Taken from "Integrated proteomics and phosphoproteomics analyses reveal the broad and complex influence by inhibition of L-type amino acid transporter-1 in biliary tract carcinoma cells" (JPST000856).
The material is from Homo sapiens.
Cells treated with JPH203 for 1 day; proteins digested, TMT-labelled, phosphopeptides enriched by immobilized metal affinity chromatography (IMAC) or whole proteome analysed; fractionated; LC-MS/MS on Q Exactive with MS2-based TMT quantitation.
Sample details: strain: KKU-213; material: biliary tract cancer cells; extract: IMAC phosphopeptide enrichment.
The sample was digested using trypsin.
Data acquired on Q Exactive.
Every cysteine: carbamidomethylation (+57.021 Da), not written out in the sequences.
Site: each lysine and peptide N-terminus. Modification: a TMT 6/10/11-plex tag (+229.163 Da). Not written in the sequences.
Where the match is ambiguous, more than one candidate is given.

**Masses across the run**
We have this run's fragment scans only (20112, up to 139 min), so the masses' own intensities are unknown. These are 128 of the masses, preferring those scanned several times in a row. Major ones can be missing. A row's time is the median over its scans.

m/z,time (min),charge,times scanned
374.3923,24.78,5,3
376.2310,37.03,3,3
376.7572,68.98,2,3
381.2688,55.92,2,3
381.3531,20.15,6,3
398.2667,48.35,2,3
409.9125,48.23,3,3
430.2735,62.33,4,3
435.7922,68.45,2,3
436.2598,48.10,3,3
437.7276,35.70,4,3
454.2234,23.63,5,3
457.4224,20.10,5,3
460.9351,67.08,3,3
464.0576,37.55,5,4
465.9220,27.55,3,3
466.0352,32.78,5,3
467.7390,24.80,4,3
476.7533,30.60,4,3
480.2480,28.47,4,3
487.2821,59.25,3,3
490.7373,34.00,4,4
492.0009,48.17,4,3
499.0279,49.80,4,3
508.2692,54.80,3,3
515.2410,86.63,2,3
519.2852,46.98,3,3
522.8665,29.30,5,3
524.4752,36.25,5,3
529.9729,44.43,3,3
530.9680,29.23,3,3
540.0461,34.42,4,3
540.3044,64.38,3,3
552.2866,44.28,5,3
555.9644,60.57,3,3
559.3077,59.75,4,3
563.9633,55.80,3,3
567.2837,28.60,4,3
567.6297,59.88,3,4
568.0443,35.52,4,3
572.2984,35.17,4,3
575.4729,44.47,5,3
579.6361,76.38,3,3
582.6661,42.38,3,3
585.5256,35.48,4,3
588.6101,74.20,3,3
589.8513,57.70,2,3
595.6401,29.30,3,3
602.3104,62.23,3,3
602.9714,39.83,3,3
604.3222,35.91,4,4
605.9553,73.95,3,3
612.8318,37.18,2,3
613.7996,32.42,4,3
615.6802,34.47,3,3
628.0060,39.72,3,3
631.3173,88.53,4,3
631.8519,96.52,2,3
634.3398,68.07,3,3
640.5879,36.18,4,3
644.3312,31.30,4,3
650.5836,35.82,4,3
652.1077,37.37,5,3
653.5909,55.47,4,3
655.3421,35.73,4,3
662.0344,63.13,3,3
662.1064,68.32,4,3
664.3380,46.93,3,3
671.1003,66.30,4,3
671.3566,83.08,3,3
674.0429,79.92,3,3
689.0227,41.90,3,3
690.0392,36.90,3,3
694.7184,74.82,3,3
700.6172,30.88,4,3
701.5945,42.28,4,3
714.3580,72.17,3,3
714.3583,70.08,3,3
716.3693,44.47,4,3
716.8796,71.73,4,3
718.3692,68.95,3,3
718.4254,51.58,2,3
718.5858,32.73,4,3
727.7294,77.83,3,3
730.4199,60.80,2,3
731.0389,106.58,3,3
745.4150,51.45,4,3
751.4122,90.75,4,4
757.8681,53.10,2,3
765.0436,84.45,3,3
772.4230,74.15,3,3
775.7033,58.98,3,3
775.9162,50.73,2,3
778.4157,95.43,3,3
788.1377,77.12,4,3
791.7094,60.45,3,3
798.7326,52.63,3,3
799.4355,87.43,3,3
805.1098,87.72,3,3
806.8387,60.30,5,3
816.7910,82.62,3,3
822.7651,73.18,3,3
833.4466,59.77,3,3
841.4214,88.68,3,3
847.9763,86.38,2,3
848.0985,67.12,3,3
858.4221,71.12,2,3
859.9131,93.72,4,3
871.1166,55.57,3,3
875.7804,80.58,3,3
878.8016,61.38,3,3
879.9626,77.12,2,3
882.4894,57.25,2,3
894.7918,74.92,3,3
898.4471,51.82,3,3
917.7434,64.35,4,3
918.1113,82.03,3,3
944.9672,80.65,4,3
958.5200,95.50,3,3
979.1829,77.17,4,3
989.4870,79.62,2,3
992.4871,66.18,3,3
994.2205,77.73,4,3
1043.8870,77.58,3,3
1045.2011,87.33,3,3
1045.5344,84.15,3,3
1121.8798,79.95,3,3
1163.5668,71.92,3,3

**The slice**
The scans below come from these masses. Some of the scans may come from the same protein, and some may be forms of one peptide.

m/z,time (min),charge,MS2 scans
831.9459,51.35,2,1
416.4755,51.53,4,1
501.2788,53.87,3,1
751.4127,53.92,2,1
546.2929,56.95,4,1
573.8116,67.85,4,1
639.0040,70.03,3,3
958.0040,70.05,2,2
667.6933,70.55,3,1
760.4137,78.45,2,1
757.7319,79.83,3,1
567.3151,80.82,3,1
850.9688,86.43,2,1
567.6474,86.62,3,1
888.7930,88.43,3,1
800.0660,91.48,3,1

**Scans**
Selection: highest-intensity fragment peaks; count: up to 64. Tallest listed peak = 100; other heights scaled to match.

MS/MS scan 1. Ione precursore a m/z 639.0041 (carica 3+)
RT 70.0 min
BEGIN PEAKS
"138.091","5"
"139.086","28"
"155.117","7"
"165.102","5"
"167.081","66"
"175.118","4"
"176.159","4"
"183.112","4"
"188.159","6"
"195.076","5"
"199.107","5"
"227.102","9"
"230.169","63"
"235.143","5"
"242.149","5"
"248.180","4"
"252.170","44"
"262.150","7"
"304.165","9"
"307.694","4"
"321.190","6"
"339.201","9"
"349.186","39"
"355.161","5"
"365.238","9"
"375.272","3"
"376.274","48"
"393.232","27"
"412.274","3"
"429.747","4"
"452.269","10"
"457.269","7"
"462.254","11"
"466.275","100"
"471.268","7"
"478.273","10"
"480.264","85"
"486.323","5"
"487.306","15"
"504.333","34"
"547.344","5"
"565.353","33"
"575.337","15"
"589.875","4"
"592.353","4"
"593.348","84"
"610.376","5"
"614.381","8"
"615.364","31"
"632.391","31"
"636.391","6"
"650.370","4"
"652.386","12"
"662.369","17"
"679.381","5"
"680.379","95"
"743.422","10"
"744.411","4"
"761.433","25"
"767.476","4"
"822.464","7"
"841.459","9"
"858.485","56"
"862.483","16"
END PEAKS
Rank 1: YSISLS[Phospho]PPEQQK
Confidence: 0.99
What each peak is: PE-CO internal 199.107, PE internal 227.102, tag ion 230.169, PEQ internal 355.161, a1 365.238, y1 376.274, b1 393.232, y5++ 429.747, a2 452.269, b2-H2O 462.254, y6++ 478.273, b2 480.264, y2-H2O 486.323, y2-NH3 487.306, y2 504.333, a3 565.353, b3-H2O 575.337, b3 593.348, y3-H2O 614.381, y3-NH3 615.364, y3 632.391, a4 652.386, b4-H2O 662.369, b4 680.379, y4-H2O 743.422, y4-NH3 744.411, y4 761.433, y5-NH3 841.459, y5 858.485, b6-H3PO4 862.483

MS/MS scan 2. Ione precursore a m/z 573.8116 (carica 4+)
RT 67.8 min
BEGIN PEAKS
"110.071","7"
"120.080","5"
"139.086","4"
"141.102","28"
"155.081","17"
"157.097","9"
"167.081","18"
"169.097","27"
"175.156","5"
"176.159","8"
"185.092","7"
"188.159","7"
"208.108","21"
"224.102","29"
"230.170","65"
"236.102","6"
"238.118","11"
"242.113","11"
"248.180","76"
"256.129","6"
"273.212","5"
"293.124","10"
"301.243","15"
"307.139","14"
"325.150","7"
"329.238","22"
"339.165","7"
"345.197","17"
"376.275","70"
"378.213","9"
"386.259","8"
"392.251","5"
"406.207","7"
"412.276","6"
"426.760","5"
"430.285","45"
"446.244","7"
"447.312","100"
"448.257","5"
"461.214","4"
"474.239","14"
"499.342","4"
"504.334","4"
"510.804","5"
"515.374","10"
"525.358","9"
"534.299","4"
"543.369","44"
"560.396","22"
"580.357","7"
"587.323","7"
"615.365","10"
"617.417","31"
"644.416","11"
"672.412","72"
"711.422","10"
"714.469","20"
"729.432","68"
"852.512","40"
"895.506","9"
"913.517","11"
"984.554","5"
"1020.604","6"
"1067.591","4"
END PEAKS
Rank 1: VTLEGPSATAPASS[Phospho]PGLAK
Confidence: 0.75
Alternative assignments: VTLEGPSAT[Phospho]APASSPGLAK - 0.15; VTLEGPSATAPAS[Phospho]SPGLAK - 0.05
The peaks do not settle the modification site.
What each peak is, assuming the first: AP-CO internal 141.102, GP internal 155.081, PS-CO internal 157.097, PS-H2O internal 167.081, AP internal 169.097, PS internal 185.092, GPS-H2O internal 224.102, tag ion 230.170, PSA-H2O internal 238.118, GPS internal 242.113, PSA internal 256.129, a1 301.243, b1 329.238, y1 376.275, y6-H3PO4++ 392.251, b2-H2O 412.276, b2 430.285, y2 447.312, a3 515.374, b3-H2O 525.358, b3 543.369, y3 560.396, y4 617.417, a4 644.416, b4 672.412, b5-H2O 711.422, y5 714.469, b5 729.432, b7-H2O 895.506, b7 913.517, b8 984.554, b9-H2O 1067.591

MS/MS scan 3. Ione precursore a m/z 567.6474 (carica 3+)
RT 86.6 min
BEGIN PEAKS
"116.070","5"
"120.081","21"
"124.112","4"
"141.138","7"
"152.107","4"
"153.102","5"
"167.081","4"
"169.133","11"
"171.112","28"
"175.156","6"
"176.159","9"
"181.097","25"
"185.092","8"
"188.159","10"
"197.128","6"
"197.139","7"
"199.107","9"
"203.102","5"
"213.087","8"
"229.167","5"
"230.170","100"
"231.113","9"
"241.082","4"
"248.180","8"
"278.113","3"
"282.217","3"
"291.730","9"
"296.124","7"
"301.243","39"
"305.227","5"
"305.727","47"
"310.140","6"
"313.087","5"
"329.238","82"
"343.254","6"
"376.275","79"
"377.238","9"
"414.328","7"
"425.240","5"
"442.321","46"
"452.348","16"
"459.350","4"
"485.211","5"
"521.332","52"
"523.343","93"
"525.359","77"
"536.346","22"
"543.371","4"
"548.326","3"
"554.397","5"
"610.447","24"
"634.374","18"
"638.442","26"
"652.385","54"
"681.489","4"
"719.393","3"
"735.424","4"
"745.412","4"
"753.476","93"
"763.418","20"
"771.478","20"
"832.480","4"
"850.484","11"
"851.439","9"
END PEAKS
Rank 1: VLT[Phospho]IDPTEFK
Confidence: 0.99
What each peak is: immonium F 120.081, PT-CO internal 171.112, PT-H2O internal 181.097, DP-CO internal 185.092, PT internal 199.107, DP internal 213.087, tag ion 230.170, a1 301.243, b1 329.238, y1 376.275, a2 414.328, b2 442.321, y2 523.343, b3-H3PO4 525.359, y3-H2O 634.374, b4-H3PO4 638.442, y3 652.385, y4-H2O 735.424, b5-H3PO4 753.476, y5-H2O 832.480, y5 850.484, b5 851.439

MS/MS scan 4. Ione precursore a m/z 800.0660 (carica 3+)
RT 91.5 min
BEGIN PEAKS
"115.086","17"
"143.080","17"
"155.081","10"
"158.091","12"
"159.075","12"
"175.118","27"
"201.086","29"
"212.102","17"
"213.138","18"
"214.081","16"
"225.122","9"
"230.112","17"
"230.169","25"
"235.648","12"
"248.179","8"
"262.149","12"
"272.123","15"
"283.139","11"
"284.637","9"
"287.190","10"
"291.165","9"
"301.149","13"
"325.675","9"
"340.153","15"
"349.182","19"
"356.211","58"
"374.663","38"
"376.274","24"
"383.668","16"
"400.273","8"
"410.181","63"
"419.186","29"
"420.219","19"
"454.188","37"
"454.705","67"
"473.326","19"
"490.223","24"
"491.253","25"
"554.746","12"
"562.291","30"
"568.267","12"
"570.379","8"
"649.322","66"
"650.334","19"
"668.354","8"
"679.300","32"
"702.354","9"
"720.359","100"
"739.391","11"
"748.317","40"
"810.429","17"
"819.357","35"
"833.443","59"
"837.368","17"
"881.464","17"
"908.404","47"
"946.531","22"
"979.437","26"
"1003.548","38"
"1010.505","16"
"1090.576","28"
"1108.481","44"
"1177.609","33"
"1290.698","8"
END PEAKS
Rank 1: GS[Phospho]PQSAAAELSSGLLASAAASSR
Confidence: 0.99
What each peak is: AA-CO internal 115.086, AA internal 143.080, y1-NH3 158.091, SA internal 159.075, y1 175.118, AE internal 201.086, SAA-H2O internal 212.102, SAA internal 230.112, tag ion 230.169, y2 262.149, AAE internal 272.123, b1 287.190, SAAA internal 301.149, y3 349.182, b2-H3PO4 356.211, y4 420.219, b2 454.188, y5 491.253, y6 562.291, y7 649.322, b5-H3PO4 668.354, b4 679.300, y8-H2O 702.354, y8 720.359, b6-H3PO4 739.391, b5-H2O 748.317, b7-H3PO4 810.429, b6-H2O 819.357, y9 833.443, b6 837.368, b8-H3PO4 881.464, b7 908.404, y10 946.531, b8 979.437, y11 1003.548, b9-H3PO4 1010.505, y12 1090.576, b9 1108.481, y13 1177.609, y14 1290.698

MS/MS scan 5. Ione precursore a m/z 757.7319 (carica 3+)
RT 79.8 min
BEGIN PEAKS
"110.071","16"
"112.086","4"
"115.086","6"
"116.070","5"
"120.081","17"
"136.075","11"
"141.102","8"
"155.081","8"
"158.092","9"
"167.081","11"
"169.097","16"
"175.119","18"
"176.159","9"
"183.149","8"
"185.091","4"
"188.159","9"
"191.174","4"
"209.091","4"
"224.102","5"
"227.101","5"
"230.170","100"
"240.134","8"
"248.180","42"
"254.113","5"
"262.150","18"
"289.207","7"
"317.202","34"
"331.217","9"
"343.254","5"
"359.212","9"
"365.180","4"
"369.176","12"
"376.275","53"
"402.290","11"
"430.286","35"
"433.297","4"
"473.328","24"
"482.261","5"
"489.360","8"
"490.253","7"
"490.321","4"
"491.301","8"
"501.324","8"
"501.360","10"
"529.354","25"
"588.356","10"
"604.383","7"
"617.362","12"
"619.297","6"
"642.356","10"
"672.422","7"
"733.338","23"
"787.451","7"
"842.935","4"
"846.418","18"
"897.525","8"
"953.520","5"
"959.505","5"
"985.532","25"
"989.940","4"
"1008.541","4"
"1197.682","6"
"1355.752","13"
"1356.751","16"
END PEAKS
Rank 1: EMENIIATVRDS[Phospho]NLK
Confidence: 0.90
Alternative assignments: EMENIIAT[Phospho]VRDSNLK - 0.10
The peaks do not settle the modification site.
What each peak is, assuming the first: immonium R-NH3 112.086, tag ion 230.170, a1 331.217, b1 359.212, y1 376.275, y2 489.360, b2 490.253, b3 619.297, y4-H3PO4 672.422, b4 733.338, y5-H3PO4 787.451, b13-H3PO4++ 842.935, b5 846.418, b6 959.505

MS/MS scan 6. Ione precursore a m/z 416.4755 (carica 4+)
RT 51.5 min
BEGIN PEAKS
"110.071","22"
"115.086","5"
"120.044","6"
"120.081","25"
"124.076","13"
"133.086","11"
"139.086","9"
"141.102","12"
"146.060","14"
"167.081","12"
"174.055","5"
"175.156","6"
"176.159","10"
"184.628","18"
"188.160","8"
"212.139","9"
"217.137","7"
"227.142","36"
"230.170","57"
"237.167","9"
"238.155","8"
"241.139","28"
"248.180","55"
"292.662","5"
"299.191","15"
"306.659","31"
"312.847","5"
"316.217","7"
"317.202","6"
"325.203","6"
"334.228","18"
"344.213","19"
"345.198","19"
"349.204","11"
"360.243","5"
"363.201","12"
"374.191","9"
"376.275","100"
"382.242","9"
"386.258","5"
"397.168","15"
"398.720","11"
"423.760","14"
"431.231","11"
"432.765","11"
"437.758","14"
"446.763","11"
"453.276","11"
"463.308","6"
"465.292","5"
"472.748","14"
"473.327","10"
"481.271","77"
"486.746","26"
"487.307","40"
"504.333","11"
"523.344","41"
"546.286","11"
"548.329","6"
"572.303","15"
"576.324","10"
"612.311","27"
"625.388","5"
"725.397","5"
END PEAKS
Rank 1: GGHMIAVS[Phospho]PQK
Confidence: 0.99
What each peak is: immonium H 110.071, tag ion 230.170, b3++ 241.139, b4++ 306.659, a2 316.217, b2 344.213, b5++ 363.201, y1 376.275, b6++ 398.720, a3 453.276, b3 481.271, y2-NH3 487.307, y2 504.333, b4 612.311, b5 725.397

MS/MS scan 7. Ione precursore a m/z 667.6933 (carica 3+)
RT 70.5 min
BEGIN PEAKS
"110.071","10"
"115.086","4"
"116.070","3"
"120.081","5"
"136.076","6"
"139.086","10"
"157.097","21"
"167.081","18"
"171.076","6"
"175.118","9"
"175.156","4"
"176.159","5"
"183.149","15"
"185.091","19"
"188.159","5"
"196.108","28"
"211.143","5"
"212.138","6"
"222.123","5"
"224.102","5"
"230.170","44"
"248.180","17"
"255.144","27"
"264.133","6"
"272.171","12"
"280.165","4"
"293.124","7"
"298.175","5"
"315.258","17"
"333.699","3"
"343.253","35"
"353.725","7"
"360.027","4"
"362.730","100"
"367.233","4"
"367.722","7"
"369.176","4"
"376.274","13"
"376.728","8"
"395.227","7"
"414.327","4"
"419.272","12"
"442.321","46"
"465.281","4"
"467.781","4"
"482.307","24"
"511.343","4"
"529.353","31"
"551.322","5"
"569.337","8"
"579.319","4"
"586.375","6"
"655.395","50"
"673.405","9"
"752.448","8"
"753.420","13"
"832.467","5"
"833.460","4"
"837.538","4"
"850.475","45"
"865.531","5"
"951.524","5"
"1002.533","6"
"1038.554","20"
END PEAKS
Rank 1: IVSGS[Phospho]PISTPSPSPLPR
Confidence: 0.99
What each peak is: PS-CO internal 157.097, PS-H2O internal 167.081, y1 175.118, PI-CO internal 183.149, PS internal 185.091, PI internal 211.143, tag ion 230.170, y2-NH3 255.144, y2 272.171, PIS-H2O internal 280.165, PIS internal 298.175, a1 315.258, y6++ 333.699, b1 343.253, PSPS internal 369.176, PSPL internal 395.227, a2 414.327, b2 442.321, y4-NH3 465.281, y4 482.307, b3-H2O 511.343, b3 529.353, y5 569.337, b4 586.375, b5-H3PO4 655.395, b6-H3PO4 752.448, y7 753.420, y8-H2O 832.467, y8 850.475, b7-H3PO4 865.531, y9 951.524, y10 1038.554

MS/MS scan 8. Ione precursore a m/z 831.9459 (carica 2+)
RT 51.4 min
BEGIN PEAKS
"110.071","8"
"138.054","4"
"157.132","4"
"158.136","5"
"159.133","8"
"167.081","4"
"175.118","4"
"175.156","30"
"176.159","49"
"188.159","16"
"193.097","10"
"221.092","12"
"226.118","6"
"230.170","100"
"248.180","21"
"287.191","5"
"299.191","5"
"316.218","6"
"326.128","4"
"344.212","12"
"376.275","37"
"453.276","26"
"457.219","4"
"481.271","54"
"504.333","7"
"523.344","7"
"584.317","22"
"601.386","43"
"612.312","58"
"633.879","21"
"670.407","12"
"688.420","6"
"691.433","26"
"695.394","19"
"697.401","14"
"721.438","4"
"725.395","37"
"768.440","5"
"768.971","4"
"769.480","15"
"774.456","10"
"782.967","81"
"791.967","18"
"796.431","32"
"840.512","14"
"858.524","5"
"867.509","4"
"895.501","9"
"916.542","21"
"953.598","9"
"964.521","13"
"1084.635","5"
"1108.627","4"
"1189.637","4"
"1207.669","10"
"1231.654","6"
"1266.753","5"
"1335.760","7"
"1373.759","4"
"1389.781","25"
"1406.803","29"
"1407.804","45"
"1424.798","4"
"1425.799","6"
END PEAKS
Same neutral mass as scan 6, in a different charge state and at about the same time. The peaks in common include scan 6's b2, b3, b4, b5, y1 and y2.
Rank 1: GGHMIAVS[Phospho]PQK
Confidence: 0.99
What each peak is: immonium H 110.071, PQ internal 226.118, tag ion 230.170, b1 287.191, a2 316.218, GHM internal 326.128, b2 344.212, y1 376.275, a3 453.276, b3 481.271, y2 504.333, a4 584.317, y3 601.386, b4 612.312, y4-H3PO4 670.407, a5 697.401, b5 725.395, a6 768.440, y5-H3PO4 769.480, b6 796.431, y6-H3PO4 840.512, a7 867.509, b7 895.501, y7-H3PO4 953.598, b8-H3PO4 964.521, y8-H3PO4 1084.635, b10-H3PO4 1189.637

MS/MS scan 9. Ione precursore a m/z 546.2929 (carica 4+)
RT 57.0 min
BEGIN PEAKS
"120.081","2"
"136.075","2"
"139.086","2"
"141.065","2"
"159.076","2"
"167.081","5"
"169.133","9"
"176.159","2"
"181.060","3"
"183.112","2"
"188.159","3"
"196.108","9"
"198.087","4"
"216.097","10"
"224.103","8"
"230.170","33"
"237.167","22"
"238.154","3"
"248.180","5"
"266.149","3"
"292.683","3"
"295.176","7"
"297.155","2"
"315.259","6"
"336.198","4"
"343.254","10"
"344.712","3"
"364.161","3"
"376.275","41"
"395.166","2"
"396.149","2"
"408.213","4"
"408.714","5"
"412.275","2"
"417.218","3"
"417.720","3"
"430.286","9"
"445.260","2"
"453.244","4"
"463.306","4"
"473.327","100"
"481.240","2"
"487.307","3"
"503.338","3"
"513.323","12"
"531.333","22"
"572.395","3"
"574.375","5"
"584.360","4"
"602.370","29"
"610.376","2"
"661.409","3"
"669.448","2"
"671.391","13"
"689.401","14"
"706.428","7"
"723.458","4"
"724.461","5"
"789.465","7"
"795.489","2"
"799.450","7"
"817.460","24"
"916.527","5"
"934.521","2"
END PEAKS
Rank 1: ISTASQVSQGTGS[Phospho]PVPK
Confidence: 0.85
Alternative assignments: ISTASQVS[Phospho]QGTGSPVPK - 0.10; ISTASQVSQGT[Phospho]GSPVPK - 0.05
The peaks do not settle the modification site.
What each peak is, assuming the first: AS-H2O internal 141.065, AS internal 159.076, SQ-H2O internal 198.087, SQ internal 216.097, tag ion 230.170, y2++ 237.167, a1 315.259, b1 343.254, y1 376.275, b2-H2O 412.275, b2 430.286, y2 473.327, a3 503.338, b3-H2O 513.323, b3 531.333, y3 572.395, a4 574.375, b4-H2O 584.360, b4 602.370, a5 661.409, y4 669.448, b5-H2O 671.391, b5 689.401, a6 789.465, y6-H3PO4 795.489, b6-H2O 799.450, b6 817.460, b7 916.527

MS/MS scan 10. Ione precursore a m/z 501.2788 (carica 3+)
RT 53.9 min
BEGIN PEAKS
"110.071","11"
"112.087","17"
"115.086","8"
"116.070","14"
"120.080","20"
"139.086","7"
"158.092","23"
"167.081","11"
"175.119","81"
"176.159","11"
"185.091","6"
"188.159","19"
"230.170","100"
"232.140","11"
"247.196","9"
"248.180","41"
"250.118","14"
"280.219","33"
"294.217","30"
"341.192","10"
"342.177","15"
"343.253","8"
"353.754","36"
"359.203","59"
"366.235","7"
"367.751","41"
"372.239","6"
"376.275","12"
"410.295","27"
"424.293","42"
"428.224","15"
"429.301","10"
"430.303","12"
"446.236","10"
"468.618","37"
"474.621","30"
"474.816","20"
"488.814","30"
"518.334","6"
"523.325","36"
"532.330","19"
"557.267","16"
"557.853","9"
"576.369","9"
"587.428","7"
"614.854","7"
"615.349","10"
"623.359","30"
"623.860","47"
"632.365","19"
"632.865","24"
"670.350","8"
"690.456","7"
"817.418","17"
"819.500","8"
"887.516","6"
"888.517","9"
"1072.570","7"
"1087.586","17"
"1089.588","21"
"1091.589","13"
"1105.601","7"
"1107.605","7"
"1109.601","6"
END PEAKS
Rank 1: KFLES[Phospho]PSR
Confidence: 0.99
What each peak is: immonium R-NH3 112.087, immonium F 120.080, y1-NH3 158.092, y1 175.119, tag ion 230.170, b1++ 294.217, y3-H2O 341.192, y3-NH3 342.177, y3 359.203, b2++ 367.751, b3++ 424.293, y4-H3PO4 428.224, precursor-H3PO4+++ 468.618, b4++ 488.814, b5-H3PO4++ 523.325, y5-H3PO4 557.267, b1 587.428, y6-H3PO4 670.350, y7-H3PO4 817.418

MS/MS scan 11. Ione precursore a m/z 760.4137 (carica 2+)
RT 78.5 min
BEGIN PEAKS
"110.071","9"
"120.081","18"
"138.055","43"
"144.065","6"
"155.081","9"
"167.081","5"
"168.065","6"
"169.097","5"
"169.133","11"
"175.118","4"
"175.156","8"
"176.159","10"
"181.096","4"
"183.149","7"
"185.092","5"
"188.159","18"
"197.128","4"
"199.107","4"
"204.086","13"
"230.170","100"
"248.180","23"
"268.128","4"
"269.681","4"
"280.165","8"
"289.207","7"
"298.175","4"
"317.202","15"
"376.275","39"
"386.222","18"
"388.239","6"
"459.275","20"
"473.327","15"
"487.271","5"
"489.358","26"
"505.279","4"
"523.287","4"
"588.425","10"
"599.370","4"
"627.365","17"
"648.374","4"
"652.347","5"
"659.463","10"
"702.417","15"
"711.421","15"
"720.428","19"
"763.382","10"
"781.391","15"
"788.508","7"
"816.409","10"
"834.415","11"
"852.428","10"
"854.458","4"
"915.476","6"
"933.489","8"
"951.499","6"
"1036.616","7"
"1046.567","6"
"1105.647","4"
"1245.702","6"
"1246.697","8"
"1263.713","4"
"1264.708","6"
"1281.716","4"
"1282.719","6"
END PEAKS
Rank 1: SS[Phospho]TFEAVLK
Confidence: 0.95
What each peak is: immonium F 120.081, tag ion 230.170, a1 289.207, b1 317.202, y1 376.275, b2-H3PO4 386.222, b3-H3PO4 487.271, y2 489.358, y3 588.425, y4 659.463, precursor-H3PO4++ 711.421, b5-H3PO4 763.382, y5 788.508, b6-H3PO4 834.415, b7-H3PO4 933.489, y7 1036.616, b8-H3PO4 1046.567, y8-H3PO4 1105.647

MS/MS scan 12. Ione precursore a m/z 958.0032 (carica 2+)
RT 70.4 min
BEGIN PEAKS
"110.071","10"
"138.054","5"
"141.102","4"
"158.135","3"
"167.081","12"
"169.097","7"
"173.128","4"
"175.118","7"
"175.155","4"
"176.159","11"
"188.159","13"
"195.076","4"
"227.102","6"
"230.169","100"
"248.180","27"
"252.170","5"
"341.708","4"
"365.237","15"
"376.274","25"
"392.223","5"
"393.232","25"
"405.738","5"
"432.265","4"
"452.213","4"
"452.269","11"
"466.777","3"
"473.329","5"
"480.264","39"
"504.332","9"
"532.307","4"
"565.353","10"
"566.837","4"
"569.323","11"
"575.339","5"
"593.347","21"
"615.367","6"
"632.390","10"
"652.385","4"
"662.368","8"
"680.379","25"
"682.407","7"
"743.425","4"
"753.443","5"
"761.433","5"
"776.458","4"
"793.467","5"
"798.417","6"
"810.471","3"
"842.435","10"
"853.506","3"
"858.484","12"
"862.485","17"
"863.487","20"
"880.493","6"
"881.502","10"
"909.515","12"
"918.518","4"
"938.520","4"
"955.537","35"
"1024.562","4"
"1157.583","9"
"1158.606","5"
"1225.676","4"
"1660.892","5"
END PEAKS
The same neutral mass as scan 1, at another charge and at about the same time. Recurring here: scan 1's b2, b3, b4, y1, y2, y3, y4 and y5.
Rank 1: YSISLS[Phospho]PPEQQK
Confidence: 0.99
What each peak is: PE internal 227.102, tag ion 230.169, a1 365.237, y1 376.274, b1 393.232, PPEQ internal 452.213, a2 452.269, b2 480.264, y2 504.332, a3 565.353, y8-H3PO4++ 569.323, b3-H2O 575.339, b3 593.347, y3-NH3 615.367, y3 632.390, a4 652.385, b4-H2O 662.368, b4 680.379, y4-H2O 743.425, y4 761.433, b5 793.467, y5 858.484, b6-H3PO4 862.485, y6-NH3 938.520, y6 955.537, y7-H3PO4 1024.562

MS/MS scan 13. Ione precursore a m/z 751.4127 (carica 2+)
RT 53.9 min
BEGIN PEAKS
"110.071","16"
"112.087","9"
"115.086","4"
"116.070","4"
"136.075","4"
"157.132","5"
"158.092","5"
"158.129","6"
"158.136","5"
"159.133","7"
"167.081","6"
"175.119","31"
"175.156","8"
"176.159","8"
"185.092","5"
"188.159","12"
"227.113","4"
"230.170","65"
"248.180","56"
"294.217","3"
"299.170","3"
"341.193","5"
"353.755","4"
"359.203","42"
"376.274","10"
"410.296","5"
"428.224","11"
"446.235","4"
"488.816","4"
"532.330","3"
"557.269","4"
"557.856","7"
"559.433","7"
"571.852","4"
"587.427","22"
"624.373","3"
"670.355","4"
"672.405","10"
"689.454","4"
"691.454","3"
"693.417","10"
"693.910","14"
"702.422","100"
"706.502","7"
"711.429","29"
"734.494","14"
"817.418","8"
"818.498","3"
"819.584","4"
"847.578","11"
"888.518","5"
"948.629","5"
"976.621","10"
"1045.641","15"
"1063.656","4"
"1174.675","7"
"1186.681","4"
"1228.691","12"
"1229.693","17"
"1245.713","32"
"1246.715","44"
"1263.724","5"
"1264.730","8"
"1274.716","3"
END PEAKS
The same neutral mass as scan 10, in a different charge state and at about the same time. The peaks in common include that scan's b1, b4++, y1 and y3.
Rank 1: KFLES[Phospho]PSR
Confidence: 0.85
Alternative assignments: KFLESPS[Phospho]R - 0.15
The peaks do not settle the modification site.
What each peak is, assuming the first: immonium R-NH3 112.087, y1-NH3 158.092, y1 175.119, tag ion 230.170, y3-H2O 341.193, y3 359.203, y4-H3PO4 428.224, b4++ 488.816, y5-H3PO4 557.269, a1 559.433, b6-H3PO4++ 571.852, b1 587.427, y6-H3PO4 670.355, precursor-H3PO4++ 702.422, a2 706.502, b2 734.494, y7-H3PO4 817.418, a3 819.584, b3 847.578, a4 948.629, b4 976.621, b5-H3PO4 1045.641

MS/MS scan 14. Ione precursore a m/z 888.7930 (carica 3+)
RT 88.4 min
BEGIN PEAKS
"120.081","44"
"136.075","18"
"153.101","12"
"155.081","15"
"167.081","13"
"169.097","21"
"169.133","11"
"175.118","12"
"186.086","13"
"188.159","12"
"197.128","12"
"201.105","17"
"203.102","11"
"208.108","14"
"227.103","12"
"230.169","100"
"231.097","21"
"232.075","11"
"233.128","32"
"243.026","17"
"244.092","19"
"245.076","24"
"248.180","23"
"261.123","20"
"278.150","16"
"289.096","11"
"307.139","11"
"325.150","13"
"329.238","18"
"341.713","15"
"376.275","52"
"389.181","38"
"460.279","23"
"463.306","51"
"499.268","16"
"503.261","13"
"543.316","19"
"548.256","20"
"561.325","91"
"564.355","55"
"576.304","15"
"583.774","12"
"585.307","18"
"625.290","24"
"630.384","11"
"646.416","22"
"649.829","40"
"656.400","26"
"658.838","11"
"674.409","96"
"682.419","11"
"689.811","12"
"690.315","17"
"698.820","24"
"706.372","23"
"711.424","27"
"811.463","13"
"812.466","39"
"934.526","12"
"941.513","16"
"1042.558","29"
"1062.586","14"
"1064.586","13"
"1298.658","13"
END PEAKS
Rank 1: LRNS[Phospho]EGEATELITETFTSK
Confidence: 0.99
What each peak is: immonium F 120.081, tag ion 230.169, b4-H3PO4++ 341.713, y1 376.275, y2 463.306, b7-H3PO4++ 499.268, b7++ 548.256, y3 564.355, b8++ 583.774, b9-H3PO4++ 585.307, b9-H2O++ 625.290, b10-H3PO4++ 649.829, b4-H3PO4 682.419, b10-H2O++ 689.811, b10-H2O++ iso1 690.315, b10++ 698.820, b11-H3PO4++ 706.372, y4 711.424, b5-H3PO4 811.463, y5 812.466, y6 941.513, y7 1042.558, b10-H3PO4 1298.658

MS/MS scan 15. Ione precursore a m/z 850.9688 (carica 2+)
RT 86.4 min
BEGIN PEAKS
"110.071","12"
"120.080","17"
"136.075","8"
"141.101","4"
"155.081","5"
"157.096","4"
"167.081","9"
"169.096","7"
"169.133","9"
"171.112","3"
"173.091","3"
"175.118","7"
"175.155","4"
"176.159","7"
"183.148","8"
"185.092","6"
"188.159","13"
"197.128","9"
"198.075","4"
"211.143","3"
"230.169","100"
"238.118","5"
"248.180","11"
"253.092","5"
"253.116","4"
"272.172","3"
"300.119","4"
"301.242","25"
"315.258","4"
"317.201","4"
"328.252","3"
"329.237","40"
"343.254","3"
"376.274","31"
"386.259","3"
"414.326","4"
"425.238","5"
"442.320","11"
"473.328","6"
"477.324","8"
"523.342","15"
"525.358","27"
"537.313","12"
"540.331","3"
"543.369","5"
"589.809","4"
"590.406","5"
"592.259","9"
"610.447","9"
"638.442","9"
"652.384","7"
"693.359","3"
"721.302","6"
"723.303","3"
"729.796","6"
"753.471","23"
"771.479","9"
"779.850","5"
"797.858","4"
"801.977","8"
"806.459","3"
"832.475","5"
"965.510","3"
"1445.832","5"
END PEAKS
The same neutral mass as scan 3, in a different charge state and at about the same time. Shared peaks include that scan's b1, b2, y1, y2 and y3.
Rank 1: VLT[Phospho]IDPTEFK
Confidence: 0.90
Alternative assignments: VLTIDPT[Phospho]EFK - 0.05
The peaks do not settle the modification site.
What each peak is, assuming the first: immonium F 120.080, tag ion 230.169, a1 301.242, b1 329.237, y1 376.274, a2 414.326, b2 442.320, y2 523.342, b3-H3PO4 525.358, b4-H3PO4 638.442, y3 652.384, b5-H3PO4 753.471, precursor-H3PO4++ 801.977, y5-H2O 832.475, y6 965.510

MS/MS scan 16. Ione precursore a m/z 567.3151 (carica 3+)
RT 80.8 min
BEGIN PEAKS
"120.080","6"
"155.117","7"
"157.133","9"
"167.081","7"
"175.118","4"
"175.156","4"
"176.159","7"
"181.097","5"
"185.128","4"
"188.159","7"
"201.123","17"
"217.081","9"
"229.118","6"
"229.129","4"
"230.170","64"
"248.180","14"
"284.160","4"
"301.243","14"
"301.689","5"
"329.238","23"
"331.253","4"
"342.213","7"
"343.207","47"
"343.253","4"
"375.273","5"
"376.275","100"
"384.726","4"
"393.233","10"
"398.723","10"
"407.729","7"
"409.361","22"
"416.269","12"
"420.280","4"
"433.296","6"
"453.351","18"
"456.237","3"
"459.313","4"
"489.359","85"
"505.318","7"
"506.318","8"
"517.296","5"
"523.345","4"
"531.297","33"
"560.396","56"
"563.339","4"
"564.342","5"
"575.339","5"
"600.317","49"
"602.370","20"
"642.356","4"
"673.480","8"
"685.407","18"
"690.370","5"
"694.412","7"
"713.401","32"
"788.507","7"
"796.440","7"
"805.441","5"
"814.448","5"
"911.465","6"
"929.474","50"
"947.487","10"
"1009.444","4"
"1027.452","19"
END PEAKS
Rank 1: VSDS[Phospho]LTDLALK
Confidence: 0.98
What each peak is: LA-CO internal 157.133, LA internal 185.128, DL-CO internal 201.123, TD internal 217.081, DL internal 229.118, tag ion 230.170, a1 301.243, b1 329.238, y1 376.275, b2 416.269, y2 489.359, b3 531.297, y3 560.396, b4-H3PO4 600.317, y4 673.480, b5-H3PO4 713.401, y5 788.507, b6-H3PO4 814.448, b7-H3PO4 929.474, b7-H2O 1009.444, b7 1027.452

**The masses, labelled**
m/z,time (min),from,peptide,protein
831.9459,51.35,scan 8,GGHMIAVS[Phospho]PQK,YEATS2
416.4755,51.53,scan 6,GGHMIAVS[Phospho]PQK,YEATS2
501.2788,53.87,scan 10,KFLES[Phospho]PSR,YEATS2
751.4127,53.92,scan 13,KFLES[Phospho]PSR (site uncertain),YEATS2
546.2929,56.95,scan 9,ISTASQVSQGTGS[Phospho]PVPK (site uncertain),YEATS2
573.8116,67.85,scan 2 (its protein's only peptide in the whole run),VTLEGPSATAPASS[Phospho]PGLAK (site uncertain),CC2D1A (rests on one peptide)
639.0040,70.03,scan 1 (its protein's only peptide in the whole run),YSISLS[Phospho]PPEQQK,ACAP2 (rests on one peptide)
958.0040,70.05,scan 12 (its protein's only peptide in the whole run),YSISLS[Phospho]PPEQQK,ACAP2 (rests on one peptide)
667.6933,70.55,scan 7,IVSGS[Phospho]PISTPSPSPLPR,YEATS2
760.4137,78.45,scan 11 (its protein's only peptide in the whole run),SS[Phospho]TFEAVLK,RAB32 (rests on one peptide)
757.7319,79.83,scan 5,EMENIIATVRDS[Phospho]NLK (site uncertain),ASCC3
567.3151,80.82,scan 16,VSDS[Phospho]LTDLALK,ASCC3
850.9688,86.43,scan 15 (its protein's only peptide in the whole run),VLT[Phospho]IDPTEFK (site uncertain),COPA (rests on one peptide)
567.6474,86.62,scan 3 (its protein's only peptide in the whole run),VLT[Phospho]IDPTEFK,COPA (rests on one peptide)
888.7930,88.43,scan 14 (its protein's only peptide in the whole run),LRNS[Phospho]EGEATELITETFTSK,ERCC3 (rests on one peptide)
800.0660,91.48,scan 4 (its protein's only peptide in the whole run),GS[Phospho]PQSAAAELSSGLLASAAASSR,FOXC1 (rests on one peptide)

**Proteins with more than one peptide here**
- Scans 5 and 16: 2 peptides of Activating signal cointegrator 1 complex subunit 3 (ASCC3, Q8N3C0). These scans cover residues 1595-1609 and 2192-2202 of its 2202 residues.
- Scans 6, 7, 8, 9, 10 and 13: 4 peptides of YEATS domain-containing protein 2 (YEATS2, Q9ULM3). These scans cover residues 114-121, 461-477, 524-540 and 620-630 of its 1422 residues.